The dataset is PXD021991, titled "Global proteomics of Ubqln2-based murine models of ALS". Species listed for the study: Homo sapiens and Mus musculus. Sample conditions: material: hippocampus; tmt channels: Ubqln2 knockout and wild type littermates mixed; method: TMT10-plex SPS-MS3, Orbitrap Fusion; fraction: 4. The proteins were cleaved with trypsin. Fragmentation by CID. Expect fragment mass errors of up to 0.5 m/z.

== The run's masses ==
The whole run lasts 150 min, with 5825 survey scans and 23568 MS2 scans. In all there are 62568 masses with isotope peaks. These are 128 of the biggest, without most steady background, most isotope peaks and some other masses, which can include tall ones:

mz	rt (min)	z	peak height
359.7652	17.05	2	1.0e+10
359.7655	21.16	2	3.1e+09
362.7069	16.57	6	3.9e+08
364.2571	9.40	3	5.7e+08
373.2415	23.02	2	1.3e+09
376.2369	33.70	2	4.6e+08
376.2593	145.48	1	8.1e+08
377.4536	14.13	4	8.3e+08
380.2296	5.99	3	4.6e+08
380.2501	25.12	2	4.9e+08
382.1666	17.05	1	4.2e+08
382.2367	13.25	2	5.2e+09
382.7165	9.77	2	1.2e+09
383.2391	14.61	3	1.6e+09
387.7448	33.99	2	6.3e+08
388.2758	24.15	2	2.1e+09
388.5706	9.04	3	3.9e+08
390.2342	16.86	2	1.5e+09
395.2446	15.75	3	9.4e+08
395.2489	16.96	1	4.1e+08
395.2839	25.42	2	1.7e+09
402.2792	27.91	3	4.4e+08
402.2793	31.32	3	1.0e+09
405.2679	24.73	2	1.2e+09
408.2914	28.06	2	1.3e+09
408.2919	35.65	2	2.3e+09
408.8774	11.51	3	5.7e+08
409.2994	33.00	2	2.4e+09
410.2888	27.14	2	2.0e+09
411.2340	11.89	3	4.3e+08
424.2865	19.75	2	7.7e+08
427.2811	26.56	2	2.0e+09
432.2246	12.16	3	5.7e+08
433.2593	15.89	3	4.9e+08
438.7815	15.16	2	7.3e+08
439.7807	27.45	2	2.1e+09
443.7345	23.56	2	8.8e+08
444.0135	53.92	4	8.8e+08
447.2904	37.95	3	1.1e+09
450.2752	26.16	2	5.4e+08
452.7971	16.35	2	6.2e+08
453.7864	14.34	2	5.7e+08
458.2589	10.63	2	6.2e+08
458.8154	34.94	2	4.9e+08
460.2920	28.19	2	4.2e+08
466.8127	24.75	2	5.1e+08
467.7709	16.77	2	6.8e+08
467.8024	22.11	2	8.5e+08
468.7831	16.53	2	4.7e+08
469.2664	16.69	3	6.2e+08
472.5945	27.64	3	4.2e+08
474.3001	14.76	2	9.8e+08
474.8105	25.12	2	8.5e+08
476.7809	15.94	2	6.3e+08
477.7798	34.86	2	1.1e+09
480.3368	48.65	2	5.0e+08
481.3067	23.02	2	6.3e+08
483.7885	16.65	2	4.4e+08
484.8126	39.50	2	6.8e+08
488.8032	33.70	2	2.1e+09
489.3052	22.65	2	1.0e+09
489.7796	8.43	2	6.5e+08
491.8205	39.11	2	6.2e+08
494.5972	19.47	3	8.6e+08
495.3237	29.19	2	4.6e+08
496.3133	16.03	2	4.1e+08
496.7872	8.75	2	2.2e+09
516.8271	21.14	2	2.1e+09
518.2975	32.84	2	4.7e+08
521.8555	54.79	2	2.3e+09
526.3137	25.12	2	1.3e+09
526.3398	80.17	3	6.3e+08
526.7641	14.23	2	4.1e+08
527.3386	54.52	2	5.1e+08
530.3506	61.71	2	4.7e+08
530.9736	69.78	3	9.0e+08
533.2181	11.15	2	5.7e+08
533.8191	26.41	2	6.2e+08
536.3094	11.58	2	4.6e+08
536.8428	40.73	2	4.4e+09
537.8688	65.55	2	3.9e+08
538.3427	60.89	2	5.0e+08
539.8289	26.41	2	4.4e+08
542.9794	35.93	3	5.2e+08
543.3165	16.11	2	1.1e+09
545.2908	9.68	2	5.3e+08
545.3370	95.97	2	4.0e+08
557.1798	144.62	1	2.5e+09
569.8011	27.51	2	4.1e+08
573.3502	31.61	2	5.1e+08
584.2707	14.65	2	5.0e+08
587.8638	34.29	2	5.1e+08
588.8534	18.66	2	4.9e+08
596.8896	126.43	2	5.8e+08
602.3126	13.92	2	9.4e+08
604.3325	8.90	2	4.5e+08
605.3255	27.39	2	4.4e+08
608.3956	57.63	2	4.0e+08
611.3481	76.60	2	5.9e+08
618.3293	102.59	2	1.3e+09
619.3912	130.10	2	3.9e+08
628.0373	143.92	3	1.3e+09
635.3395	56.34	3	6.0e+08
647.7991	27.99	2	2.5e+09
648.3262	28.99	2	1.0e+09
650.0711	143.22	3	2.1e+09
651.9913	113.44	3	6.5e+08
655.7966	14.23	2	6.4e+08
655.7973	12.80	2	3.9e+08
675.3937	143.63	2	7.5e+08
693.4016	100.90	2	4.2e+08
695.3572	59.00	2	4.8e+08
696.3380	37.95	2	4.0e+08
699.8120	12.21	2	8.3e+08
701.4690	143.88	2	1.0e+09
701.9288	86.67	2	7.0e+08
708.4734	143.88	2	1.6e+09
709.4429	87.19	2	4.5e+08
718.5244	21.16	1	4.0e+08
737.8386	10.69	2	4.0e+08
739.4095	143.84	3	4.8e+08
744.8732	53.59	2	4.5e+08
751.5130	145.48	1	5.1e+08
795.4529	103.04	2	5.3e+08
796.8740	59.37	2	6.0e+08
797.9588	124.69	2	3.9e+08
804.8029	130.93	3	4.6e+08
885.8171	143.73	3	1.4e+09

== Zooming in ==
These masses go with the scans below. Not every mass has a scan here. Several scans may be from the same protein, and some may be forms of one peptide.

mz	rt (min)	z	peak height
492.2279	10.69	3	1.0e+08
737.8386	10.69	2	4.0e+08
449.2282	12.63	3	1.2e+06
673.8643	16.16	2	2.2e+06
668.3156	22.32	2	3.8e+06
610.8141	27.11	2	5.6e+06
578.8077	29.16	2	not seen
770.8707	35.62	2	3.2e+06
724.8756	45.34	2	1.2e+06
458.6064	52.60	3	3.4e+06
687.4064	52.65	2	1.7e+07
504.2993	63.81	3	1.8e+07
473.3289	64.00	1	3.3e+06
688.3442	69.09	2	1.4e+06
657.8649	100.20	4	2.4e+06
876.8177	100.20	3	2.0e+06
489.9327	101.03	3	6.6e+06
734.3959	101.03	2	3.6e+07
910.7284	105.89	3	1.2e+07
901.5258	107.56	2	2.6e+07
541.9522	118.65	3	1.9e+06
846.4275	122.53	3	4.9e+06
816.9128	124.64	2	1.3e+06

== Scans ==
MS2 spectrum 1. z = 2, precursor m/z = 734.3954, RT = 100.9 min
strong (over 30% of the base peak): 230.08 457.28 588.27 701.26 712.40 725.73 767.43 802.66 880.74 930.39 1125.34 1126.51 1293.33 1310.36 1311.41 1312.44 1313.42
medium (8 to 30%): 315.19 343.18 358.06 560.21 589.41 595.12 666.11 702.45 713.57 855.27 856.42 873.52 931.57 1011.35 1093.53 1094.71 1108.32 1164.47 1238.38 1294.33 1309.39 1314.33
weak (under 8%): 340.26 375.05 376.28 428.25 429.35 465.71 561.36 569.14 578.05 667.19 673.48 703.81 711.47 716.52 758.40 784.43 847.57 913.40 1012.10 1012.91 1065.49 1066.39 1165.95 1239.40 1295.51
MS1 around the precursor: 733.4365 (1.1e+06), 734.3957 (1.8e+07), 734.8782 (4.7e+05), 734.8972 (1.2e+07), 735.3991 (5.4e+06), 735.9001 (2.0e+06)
Top candidate: (+229.16)-INMLTAGYAER
How sure: 99%
Runners-up: none found
Protein: Connector enhancer of kinase suppressor of ras 2 (Cnksr2, Q80YA9)
Assignments: 315.19 a1, 343.18 b1, 358.06 y3-NH3, 375.05 y3, 457.28 b2, 560.21 a3, 578.05 y5-NH3, 588.27 b3, 589.41 b3 isotope, 595.12 y5, 666.11 y6, 667.19 y6 isotope, 673.48 a4, 701.26 b4, 702.45 b4 isotope, 725.73 precursor-H2O++, 767.43 y7, 784.43 b5-H2O, 855.27 b6-H2O, 873.52 b6, 913.40 b7-NH3, 930.39 b7, 931.57 b7 isotope, 1011.35 y9, 1065.49 a8, 1093.53 b8, 1094.71 b8 isotope, 1108.32 y10-NH3, 1125.34 y10, 1126.51 y10 isotope, 1164.47 b9

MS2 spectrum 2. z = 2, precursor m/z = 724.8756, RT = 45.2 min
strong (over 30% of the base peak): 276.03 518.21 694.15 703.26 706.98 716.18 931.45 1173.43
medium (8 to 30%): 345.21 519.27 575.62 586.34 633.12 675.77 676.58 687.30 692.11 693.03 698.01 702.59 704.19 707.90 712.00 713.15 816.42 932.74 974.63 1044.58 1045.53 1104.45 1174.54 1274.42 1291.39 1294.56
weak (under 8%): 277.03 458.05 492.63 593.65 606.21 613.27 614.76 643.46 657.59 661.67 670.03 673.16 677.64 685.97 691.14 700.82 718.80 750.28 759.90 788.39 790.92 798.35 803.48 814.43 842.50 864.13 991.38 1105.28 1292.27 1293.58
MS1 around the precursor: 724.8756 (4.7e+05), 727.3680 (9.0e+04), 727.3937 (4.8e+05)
Top candidate: (+229.16)-DIQTEDIETR
How sure: 99%
Runners-up: none found
Protein: Cytoplasmic dynein 2 intermediate chain 1 (Dync2i1, Q8C761)
Assignments: 276.03 y2, 345.21 b1, 458.05 b2, 518.21 y4, 519.27 y4 isotope, 586.34 b3, 633.12 y5, 687.30 b4, 716.18 precursor-H2O++, 788.39 a5, 798.35 b5-H2O, 816.42 b5, 931.45 b6, 991.38 y8, 1044.58 b7, 1045.53 b7 isotope, 1104.45 y9, 1105.28 y9 isotope, 1173.43 b8, 1174.54 b8 isotope, 1274.42 b9

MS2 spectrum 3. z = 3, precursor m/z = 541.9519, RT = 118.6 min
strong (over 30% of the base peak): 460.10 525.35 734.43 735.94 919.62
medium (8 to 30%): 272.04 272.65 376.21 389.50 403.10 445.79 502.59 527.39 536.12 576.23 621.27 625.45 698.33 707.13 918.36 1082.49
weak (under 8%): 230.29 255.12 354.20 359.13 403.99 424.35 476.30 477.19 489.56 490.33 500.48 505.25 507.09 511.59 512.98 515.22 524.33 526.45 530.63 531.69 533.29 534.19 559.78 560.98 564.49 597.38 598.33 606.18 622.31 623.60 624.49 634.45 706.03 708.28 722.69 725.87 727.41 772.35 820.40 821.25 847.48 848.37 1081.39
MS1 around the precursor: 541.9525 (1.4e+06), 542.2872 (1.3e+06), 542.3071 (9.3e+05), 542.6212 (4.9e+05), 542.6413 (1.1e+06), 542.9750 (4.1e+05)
Top candidate: (+229.16)-FLMPEAYPSSPR
How sure: 99%
Runners-up: none found
Protein: Signal-induced proliferation-associated 1-like protein 1 (Sipa1l1, Q8C0T5)
Assignments: 272.04 y2, 359.13 y3, 389.50 y7++, 460.10 b6++, 502.59 y9++, 536.12 precursor-H2O+++, 621.27 b3, 622.31 b3 isotope, 847.48 b5, 918.36 b6, 1081.39 b7

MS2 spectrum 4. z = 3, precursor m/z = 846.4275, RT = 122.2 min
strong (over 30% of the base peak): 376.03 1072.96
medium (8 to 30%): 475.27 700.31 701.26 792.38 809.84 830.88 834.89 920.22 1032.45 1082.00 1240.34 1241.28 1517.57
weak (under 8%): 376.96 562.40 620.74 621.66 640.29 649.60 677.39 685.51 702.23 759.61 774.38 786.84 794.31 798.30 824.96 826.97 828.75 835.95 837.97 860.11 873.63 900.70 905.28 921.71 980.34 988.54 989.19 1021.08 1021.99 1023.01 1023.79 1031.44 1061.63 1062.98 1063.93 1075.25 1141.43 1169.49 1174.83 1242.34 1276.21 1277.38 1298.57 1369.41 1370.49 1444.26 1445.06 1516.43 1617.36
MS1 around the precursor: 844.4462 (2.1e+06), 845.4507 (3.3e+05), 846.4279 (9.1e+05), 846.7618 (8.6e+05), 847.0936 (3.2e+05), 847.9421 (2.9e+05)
Top candidate: (+229.16)-VEELPGDN(+0.98)GVEFTQDDSVK(+229.16)
How sure: 80%
Runners-up: none of these (20%)
Protein: F-box only protein 2 (Fbxo2, Q80UW2), if the peptide is right
Assignments: 376.03 y1, 376.96 y1 isotope, 475.27 y2, 620.74 b10++, 677.39 y4, 700.31 b4, 701.26 b4 isotope, 792.38 y5, 809.84 b13++, 920.22 y6, 988.54 b16++, 1032.45 b17++, 1072.96 b18-H2O++ or b18-NH3++, 1082.00 b18++, 1141.43 b9, 1240.34 b10, 1369.41 b11, 1370.49 b11 isotope

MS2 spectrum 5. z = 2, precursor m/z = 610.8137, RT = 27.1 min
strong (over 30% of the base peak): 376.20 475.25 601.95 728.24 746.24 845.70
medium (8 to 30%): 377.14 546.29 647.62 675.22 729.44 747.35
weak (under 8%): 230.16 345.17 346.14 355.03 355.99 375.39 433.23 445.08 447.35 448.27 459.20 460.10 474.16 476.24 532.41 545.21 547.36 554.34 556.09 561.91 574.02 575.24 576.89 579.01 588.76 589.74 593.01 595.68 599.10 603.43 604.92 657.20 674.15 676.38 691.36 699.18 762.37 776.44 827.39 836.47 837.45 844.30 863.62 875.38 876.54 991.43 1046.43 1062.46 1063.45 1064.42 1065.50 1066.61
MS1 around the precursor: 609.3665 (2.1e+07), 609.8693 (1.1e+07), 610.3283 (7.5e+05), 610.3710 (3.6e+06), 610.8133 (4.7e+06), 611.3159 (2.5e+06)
Top candidate: (+42.01)-ADESETAVK(+229.16)
How sure: 99%
Runners-up: none found
Protein: Glycylpeptide N-tetradecanoyltransferase 1 (Nmt1, O70310)
Assignments: 376.20 y1, 377.14 y1 isotope, 475.25 y2, 476.24 y2 isotope, 546.29 y3, 547.36 y3 isotope, 556.09 b5-H2O, 574.02 b5, 601.95 precursor-H2O++, 647.62 y4, 657.20 b6-H2O, 675.22 b6, 676.38 b6 isotope, 728.24 b7-H2O, 729.44 b7-H2O isotope, 746.24 b7, 747.35 b7 isotope, 776.44 y5, 863.62 y6

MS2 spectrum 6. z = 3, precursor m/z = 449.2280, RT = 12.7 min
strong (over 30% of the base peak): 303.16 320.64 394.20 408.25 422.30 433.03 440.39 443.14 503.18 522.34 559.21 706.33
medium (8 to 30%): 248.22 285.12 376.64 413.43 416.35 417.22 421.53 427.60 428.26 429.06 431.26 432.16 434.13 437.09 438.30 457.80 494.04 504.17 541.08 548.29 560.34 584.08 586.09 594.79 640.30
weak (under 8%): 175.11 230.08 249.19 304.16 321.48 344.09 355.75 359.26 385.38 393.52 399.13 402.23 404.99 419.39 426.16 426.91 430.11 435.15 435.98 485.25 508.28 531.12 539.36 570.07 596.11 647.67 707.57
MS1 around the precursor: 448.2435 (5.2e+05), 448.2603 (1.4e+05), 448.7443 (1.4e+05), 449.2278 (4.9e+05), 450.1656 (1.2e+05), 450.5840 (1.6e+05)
Top candidate: (+229.16)-EAEFHAEQR
How sure: 99%
Runners-up: none found
Protein: UNC79 (Unc79, E5CYJ9)
Assignments: 175.11 y1, 285.12 y2-H2O, 303.16 y2, 320.64 y5++, 359.26 b1, 394.20 y6++, 402.23 a2, 422.30 b5++, 432.16 y3, 443.14 precursor-H2O+++, 457.80 b6++, 494.04 y8++, 503.18 y4, 504.17 y4 isotope, 522.34 b7++, 559.21 b3, 560.34 b3 isotope, 586.09 b8++, 640.30 y5, 706.33 b4

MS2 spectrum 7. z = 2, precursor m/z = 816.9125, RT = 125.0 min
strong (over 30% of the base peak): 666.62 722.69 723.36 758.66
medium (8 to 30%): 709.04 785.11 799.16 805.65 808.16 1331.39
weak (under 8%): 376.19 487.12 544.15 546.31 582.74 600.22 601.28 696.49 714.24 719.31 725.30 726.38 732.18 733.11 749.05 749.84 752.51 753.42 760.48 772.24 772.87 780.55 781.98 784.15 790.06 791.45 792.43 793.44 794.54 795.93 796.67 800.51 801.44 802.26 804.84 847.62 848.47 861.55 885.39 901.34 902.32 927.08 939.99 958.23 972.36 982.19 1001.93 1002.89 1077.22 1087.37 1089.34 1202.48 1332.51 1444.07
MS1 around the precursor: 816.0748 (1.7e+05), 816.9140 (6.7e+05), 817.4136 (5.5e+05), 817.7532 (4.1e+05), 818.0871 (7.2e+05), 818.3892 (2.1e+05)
Top candidate: (+229.16)-QELGDSLDDEIAV
How sure: 90%
Runners-up: none found
Protein: Carboxyl-terminal PDZ ligand of neuronal nitric oxide synthase protein (Nos1ap, Q9D3A8)
Assignments: 487.12 b2, 546.31 y5, 600.22 b3, 772.24 b5, 958.23 y9-H2O, 972.36 b7, 1087.37 b8, 1202.48 b9, 1331.39 b10, 1332.51 b10 isotope

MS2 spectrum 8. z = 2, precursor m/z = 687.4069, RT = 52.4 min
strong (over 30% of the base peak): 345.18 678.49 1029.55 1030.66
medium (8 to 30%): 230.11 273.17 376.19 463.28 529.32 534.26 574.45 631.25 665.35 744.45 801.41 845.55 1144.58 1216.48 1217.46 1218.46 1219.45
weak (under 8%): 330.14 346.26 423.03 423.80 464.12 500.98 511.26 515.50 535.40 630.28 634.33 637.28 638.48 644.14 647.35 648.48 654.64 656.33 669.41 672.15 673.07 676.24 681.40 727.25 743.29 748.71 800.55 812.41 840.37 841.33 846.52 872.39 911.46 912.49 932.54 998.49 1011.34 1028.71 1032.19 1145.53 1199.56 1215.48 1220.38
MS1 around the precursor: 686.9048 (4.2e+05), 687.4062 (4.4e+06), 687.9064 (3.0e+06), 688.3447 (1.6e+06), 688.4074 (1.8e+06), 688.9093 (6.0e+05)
Top candidate: (+229.16)-DPSPTLASK(+229.16)
How sure: 99%
Runners-up: none found
Protein: Signal-induced proliferation-associated 1-like protein 1 (Sipa1l1, Q8C0T5)
Assignments: 345.18 b1, 376.19 y1, 463.28 y2, 464.12 y2 isotope, 511.26 b3-H2O, 529.32 b3, 534.26 y3, 535.40 y3 isotope, 630.28 y4-NH3, 647.35 y4, 648.48 y4 isotope, 678.49 precursor-H2O++, 727.25 b5, 812.41 a6, 840.37 b6, 841.33 b6 isotope, 845.55 y6, 846.52 y6 isotope, 911.46 b7, 912.49 b7 isotope, 932.54 y7, 998.49 b8, 1029.55 y8, 1030.66 y8 isotope

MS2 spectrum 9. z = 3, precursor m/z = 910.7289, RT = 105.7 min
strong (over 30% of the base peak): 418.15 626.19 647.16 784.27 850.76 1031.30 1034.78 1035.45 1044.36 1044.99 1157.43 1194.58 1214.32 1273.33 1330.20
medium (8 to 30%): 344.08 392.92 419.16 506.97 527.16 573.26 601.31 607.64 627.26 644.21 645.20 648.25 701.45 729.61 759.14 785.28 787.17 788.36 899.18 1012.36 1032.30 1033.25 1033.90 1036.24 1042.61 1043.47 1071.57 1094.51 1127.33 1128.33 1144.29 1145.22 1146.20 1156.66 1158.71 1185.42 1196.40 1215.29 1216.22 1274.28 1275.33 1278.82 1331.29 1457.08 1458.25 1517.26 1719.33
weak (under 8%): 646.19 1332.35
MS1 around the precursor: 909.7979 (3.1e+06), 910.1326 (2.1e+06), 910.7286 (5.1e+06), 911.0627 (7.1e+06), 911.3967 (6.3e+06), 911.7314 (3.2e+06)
Top candidate: (+229.16)-NPC(+57.02)GEEDLEGWSDVEHGGDGWR
How sure: 99%
Runners-up: none found
Protein: F-box only protein 2 (Fbxo2, Q80UW2)
Assignments: 344.08 b1, 418.15 y3, 419.16 y3 isotope, 573.26 a3 or y5-NH3, 601.31 b3, 607.64 y11++, 647.16 y6, 648.25 y6 isotope, 729.61 y13++, 759.14 b11++ or a5, 784.27 y7, 785.28 y7 isotope, 787.17 b5, 850.76 y15++ or b13-H2O++, 1012.36 y9, 1031.30 b7, 1032.30 b7 isotope, 1042.61 b16++, 1127.33 y10, 1144.29 b8, 1145.22 y20++, 1157.43 b19++, 1214.32 y11, 1215.29 y11 isotope, 1273.33 b9, 1274.28 b9 isotope, 1278.82 b21++

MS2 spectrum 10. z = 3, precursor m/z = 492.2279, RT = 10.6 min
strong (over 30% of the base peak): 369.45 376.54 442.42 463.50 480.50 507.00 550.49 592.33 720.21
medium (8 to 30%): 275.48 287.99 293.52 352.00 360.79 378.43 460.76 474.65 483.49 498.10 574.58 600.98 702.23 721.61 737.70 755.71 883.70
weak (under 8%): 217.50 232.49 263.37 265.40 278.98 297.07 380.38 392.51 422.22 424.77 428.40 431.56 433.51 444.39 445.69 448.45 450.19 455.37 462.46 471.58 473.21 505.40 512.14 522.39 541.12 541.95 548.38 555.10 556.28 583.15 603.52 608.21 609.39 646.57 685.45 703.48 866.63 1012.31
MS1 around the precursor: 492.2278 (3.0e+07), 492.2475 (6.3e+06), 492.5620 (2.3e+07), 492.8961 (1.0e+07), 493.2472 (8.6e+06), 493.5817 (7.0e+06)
Top candidate: NC(+57.02)SETQYESK(+229.16)
How sure: 99%
Runners-up: none found
Protein: 14-3-3 protein gamma (Ywhag, P61982)
Assignments: 275.48 b2, 287.99 b5-H2O++, 352.00 b6-H2O++, 360.79 b6++, 376.54 y1, 378.43 y4++, 442.42 y5++ or b7++, 463.50 y2, 498.10 b8-H2O++, 507.00 b8++, 550.49 b9++, 574.58 y3-H2O, 592.33 b5 or y3, 600.98 y8++, 737.70 y4-H2O, 755.71 y4, 883.70 y5

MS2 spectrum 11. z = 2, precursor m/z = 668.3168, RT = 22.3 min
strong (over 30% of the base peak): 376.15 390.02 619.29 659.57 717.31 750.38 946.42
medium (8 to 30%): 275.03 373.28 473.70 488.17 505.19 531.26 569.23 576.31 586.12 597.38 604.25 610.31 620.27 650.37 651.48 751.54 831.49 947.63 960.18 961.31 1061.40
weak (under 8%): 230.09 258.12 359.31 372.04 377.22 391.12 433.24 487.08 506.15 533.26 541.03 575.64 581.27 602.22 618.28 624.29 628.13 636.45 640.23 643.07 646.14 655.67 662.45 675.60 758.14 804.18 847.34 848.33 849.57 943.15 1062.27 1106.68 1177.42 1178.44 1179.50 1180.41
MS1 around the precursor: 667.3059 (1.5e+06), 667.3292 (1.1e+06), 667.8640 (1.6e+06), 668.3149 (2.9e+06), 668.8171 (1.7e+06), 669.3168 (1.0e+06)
Top candidate: C(+57.02)NDPVMNEK(+229.16)
How sure: 99%
Runners-up: none found
Protein: Connector enhancer of kinase suppressor of ras 2 (Cnksr2, Q80YA9)
Assignments: 275.03 b2, 372.04 b3-H2O, 376.15 y1, 377.22 y1 isotope, 390.02 b3, 391.12 b3 isotope, 473.70 y6++, 487.08 b4, 488.17 y2-NH3, 505.19 y2, 506.15 y2 isotope, 531.26 y7++, 586.12 b5, 602.22 y3-NH3, 619.29 y3, 620.27 y3 isotope, 659.57 precursor-H2O++, 717.31 b6, 750.38 y4, 751.54 y4 isotope, 943.15 b8-NH3, 946.42 y6, 960.18 b8, 961.31 b8 isotope, 1061.40 y7, 1062.27 y7 isotope

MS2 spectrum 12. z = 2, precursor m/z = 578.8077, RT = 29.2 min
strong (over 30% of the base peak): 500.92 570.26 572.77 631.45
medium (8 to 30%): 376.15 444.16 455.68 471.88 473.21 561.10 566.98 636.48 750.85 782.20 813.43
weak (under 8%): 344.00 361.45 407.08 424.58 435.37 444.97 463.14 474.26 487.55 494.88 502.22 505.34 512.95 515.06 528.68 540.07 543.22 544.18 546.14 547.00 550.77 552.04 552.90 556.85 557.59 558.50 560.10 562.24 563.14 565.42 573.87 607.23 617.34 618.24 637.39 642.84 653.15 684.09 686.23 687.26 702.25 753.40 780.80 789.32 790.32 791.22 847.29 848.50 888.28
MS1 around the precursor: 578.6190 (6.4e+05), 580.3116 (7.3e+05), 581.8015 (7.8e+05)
Top candidate: unknown

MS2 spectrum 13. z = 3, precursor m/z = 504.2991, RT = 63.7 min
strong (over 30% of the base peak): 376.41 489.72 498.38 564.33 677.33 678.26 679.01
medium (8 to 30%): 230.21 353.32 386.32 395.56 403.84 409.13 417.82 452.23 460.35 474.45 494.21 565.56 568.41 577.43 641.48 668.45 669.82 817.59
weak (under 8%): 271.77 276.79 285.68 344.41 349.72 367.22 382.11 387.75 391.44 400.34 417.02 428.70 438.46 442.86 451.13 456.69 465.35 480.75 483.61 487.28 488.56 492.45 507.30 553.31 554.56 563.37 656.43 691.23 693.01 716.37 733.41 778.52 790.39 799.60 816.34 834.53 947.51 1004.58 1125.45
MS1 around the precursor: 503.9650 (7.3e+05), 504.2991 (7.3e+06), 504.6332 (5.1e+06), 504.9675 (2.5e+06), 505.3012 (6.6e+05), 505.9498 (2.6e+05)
Top candidate: (+229.16)-RPSYTLGMK(+229.16)
How sure: 99%
Runners-up: none found
Protein: Signal-induced proliferation-associated 1-like protein 1 (Sipa1l1, Q8C0T5)
Assignments: 367.22 b4++, 376.41 y1, 386.32 b1, 409.13 b5-H2O++ or b5-NH3++, 417.82 b5++, 474.45 b6++, 494.21 b7-H2O++ or b7-NH3++, 498.38 precursor-H2O+++, 507.30 y2, 553.31 b3-NH3, 563.37 y8++, 564.33 y3, 568.41 b8++, 677.33 y4, 678.26 y4 isotope, 733.41 b4, 778.52 y5, 834.53 b5, 947.51 b6, 1004.58 b7

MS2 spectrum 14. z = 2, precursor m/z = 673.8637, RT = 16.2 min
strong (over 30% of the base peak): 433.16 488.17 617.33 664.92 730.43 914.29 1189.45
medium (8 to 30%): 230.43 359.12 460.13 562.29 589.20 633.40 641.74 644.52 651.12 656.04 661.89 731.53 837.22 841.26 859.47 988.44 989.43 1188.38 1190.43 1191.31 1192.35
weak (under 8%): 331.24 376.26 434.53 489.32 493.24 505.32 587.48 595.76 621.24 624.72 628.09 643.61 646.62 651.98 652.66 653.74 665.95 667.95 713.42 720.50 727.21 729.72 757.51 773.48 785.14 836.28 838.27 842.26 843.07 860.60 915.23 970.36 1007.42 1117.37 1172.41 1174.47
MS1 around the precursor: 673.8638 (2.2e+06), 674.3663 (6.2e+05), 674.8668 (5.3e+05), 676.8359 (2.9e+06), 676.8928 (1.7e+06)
Top candidate: (+229.16)-EEEPAEGK(+229.16)
How sure: 99%
Runners-up: none found
Protein: Ubiquitin-conjugating enzyme E2 Q1 (Ube2q1, Q7TSS2)
Assignments: 331.24 a1, 359.12 b1, 376.26 y1, 433.16 y2, 460.13 a2, 488.17 b2, 489.32 b2 isotope, 562.29 y3, 589.20 a3, 617.33 b3, 633.40 y4, 664.92 precursor-H2O++, 713.42 y5-NH3, 730.43 y5, 731.53 y5 isotope, 785.14 b5, 841.26 y6-H2O, 842.26 y6-H2O isotope, 859.47 y6, 860.60 y6 isotope, 914.29 b6, 915.23 b6 isotope, 970.36 y7-H2O, 988.44 y7

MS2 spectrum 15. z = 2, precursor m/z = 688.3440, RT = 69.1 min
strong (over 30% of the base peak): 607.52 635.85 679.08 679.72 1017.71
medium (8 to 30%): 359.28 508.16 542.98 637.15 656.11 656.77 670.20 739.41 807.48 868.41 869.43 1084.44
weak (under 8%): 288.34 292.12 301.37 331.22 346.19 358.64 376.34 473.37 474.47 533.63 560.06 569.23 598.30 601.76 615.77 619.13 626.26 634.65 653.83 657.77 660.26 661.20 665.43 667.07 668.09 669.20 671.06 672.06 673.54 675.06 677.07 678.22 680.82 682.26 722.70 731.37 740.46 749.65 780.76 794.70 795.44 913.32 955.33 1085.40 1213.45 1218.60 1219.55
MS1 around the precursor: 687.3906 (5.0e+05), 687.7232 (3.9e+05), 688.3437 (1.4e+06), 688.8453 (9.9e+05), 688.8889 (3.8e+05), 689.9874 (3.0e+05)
Top candidate: (+229.16)-EPLGLESEEGS
How sure: 99%
Runners-up: none found
Protein: E3 ubiquitin-protein ligase RNF25 (Rnf25, Q9QZR0)
Assignments: 292.12 y3, 331.22 a1, 359.28 b1, 508.16 y5, 569.23 b3, 598.30 a4, 619.13 y6-H2O, 626.26 b4, 637.15 y6, 679.72 precursor-H2O++, 739.41 b5, 740.46 b5 isotope, 807.48 y8, 868.41 b6, 869.43 b6 isotope, 1017.71 y10, 1084.44 b8, 1085.40 b8 isotope, 1213.45 b9

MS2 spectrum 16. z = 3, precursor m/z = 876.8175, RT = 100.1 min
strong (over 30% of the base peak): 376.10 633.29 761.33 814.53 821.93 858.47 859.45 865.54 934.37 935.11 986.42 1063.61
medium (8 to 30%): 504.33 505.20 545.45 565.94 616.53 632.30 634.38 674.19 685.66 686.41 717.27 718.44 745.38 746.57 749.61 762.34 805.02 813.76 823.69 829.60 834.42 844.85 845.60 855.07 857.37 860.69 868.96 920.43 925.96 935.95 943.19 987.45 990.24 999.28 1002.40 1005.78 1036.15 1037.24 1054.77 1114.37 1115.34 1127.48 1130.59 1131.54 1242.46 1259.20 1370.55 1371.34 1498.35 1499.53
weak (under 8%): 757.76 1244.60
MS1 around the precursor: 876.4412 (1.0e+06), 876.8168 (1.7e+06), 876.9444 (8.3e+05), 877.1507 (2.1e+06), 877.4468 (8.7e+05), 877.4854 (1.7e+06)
Top candidate: (+229.16)-SDLSLIQQQQQQQLQEQK(+229.16)
How sure: 99%
Runners-up: none found
Protein: Isoform 2 of Protein FAM171B (Fam171b, Q14CH0-2)
Assignments: 376.10 y1, 504.33 y2, 565.94 y7++, 632.30 b4, 633.29 y3, 634.38 y3 isotope, 745.38 b5, 746.57 b5 isotope, 757.76 y10++, 761.33 y4, 762.34 y4 isotope, 805.02 b12-H2O++, 813.76 b12++, 821.93 y11++, 857.37 y5-NH3, 858.47 b6, 859.45 b6 isotope, 868.96 b13-H2O++, 934.37 b14++, 986.42 b7, 987.45 b7 isotope, 999.28 y14++, 1002.40 y6, 1114.37 b8, 1127.48 b17++, 1130.59 y7, 1242.46 b9, 1370.55 b10

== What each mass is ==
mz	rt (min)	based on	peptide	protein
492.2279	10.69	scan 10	NC(+57.02)SETQYESK(+229.16)	Ywhag
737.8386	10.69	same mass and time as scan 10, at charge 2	NC(+57.02)SETQYESK(+229.16)	Ywhag
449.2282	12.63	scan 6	(+229.16)-EAEFHAEQR	Unc79
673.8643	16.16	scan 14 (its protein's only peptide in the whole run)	(+229.16)-EEEPAEGK(+229.16)	Ube2q1 (rests on one peptide)
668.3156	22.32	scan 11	C(+57.02)NDPVMNEK(+229.16)	Cnksr2
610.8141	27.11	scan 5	(+42.01)-ADESETAVK(+229.16)	Nmt1
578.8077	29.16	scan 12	unknown	-
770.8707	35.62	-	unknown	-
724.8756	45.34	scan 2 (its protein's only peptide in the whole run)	(+229.16)-DIQTEDIETR	Dync2i1 (rests on one peptide)
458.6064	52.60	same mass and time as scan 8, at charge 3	(+229.16)-DPSPTLASK(+229.16)	Sipa1l1
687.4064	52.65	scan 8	(+229.16)-DPSPTLASK(+229.16)	Sipa1l1
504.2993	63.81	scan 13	(+229.16)-RPSYTLGMK(+229.16)	Sipa1l1
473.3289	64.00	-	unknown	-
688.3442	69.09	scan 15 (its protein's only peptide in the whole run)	(+229.16)-EPLGLESEEGS	Rnf25 (rests on one peptide)
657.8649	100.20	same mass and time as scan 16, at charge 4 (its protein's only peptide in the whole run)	(+229.16)-SDLSLIQQQQQQQLQEQK(+229.16)	Fam171b (rests on one peptide)
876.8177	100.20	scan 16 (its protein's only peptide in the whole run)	(+229.16)-SDLSLIQQQQQQQLQEQK(+229.16)	Fam171b (rests on one peptide)
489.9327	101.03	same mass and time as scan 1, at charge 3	(+229.16)-INMLTAGYAER	Cnksr2
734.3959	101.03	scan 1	(+229.16)-INMLTAGYAER	Cnksr2
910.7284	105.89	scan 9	(+229.16)-NPC(+57.02)GEEDLEGWSDVEHGGDGWR	Fbxo2
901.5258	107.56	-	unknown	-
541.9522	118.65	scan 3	(+229.16)-FLMPEAYPSSPR	Sipa1l1
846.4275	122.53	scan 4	(+229.16)-VEELPGDN(+0.98)GVEFTQDDSVK(+229.16) (uncertain)	Fbxo2, if the peptide is right
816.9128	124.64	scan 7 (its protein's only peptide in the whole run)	(+229.16)-QELGDSLDDEIAV	Nos1ap (rests on one peptide)

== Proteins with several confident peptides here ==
- Scans 1 and 11: 2 peptides of Connector enhancer of kinase suppressor of ras 2 (Cnksr2, Q80YA9). These scans cover residues 664-674 and 941-949 of its 1032 residues.
- Scans 3, 8 and 13: 3 peptides of Signal-induced proliferation-associated 1-like protein 1 (Sipa1l1, Q8C0T5). These scans cover residues 153-164, 1609-1617 and 1710-1718 of its 1782 residues.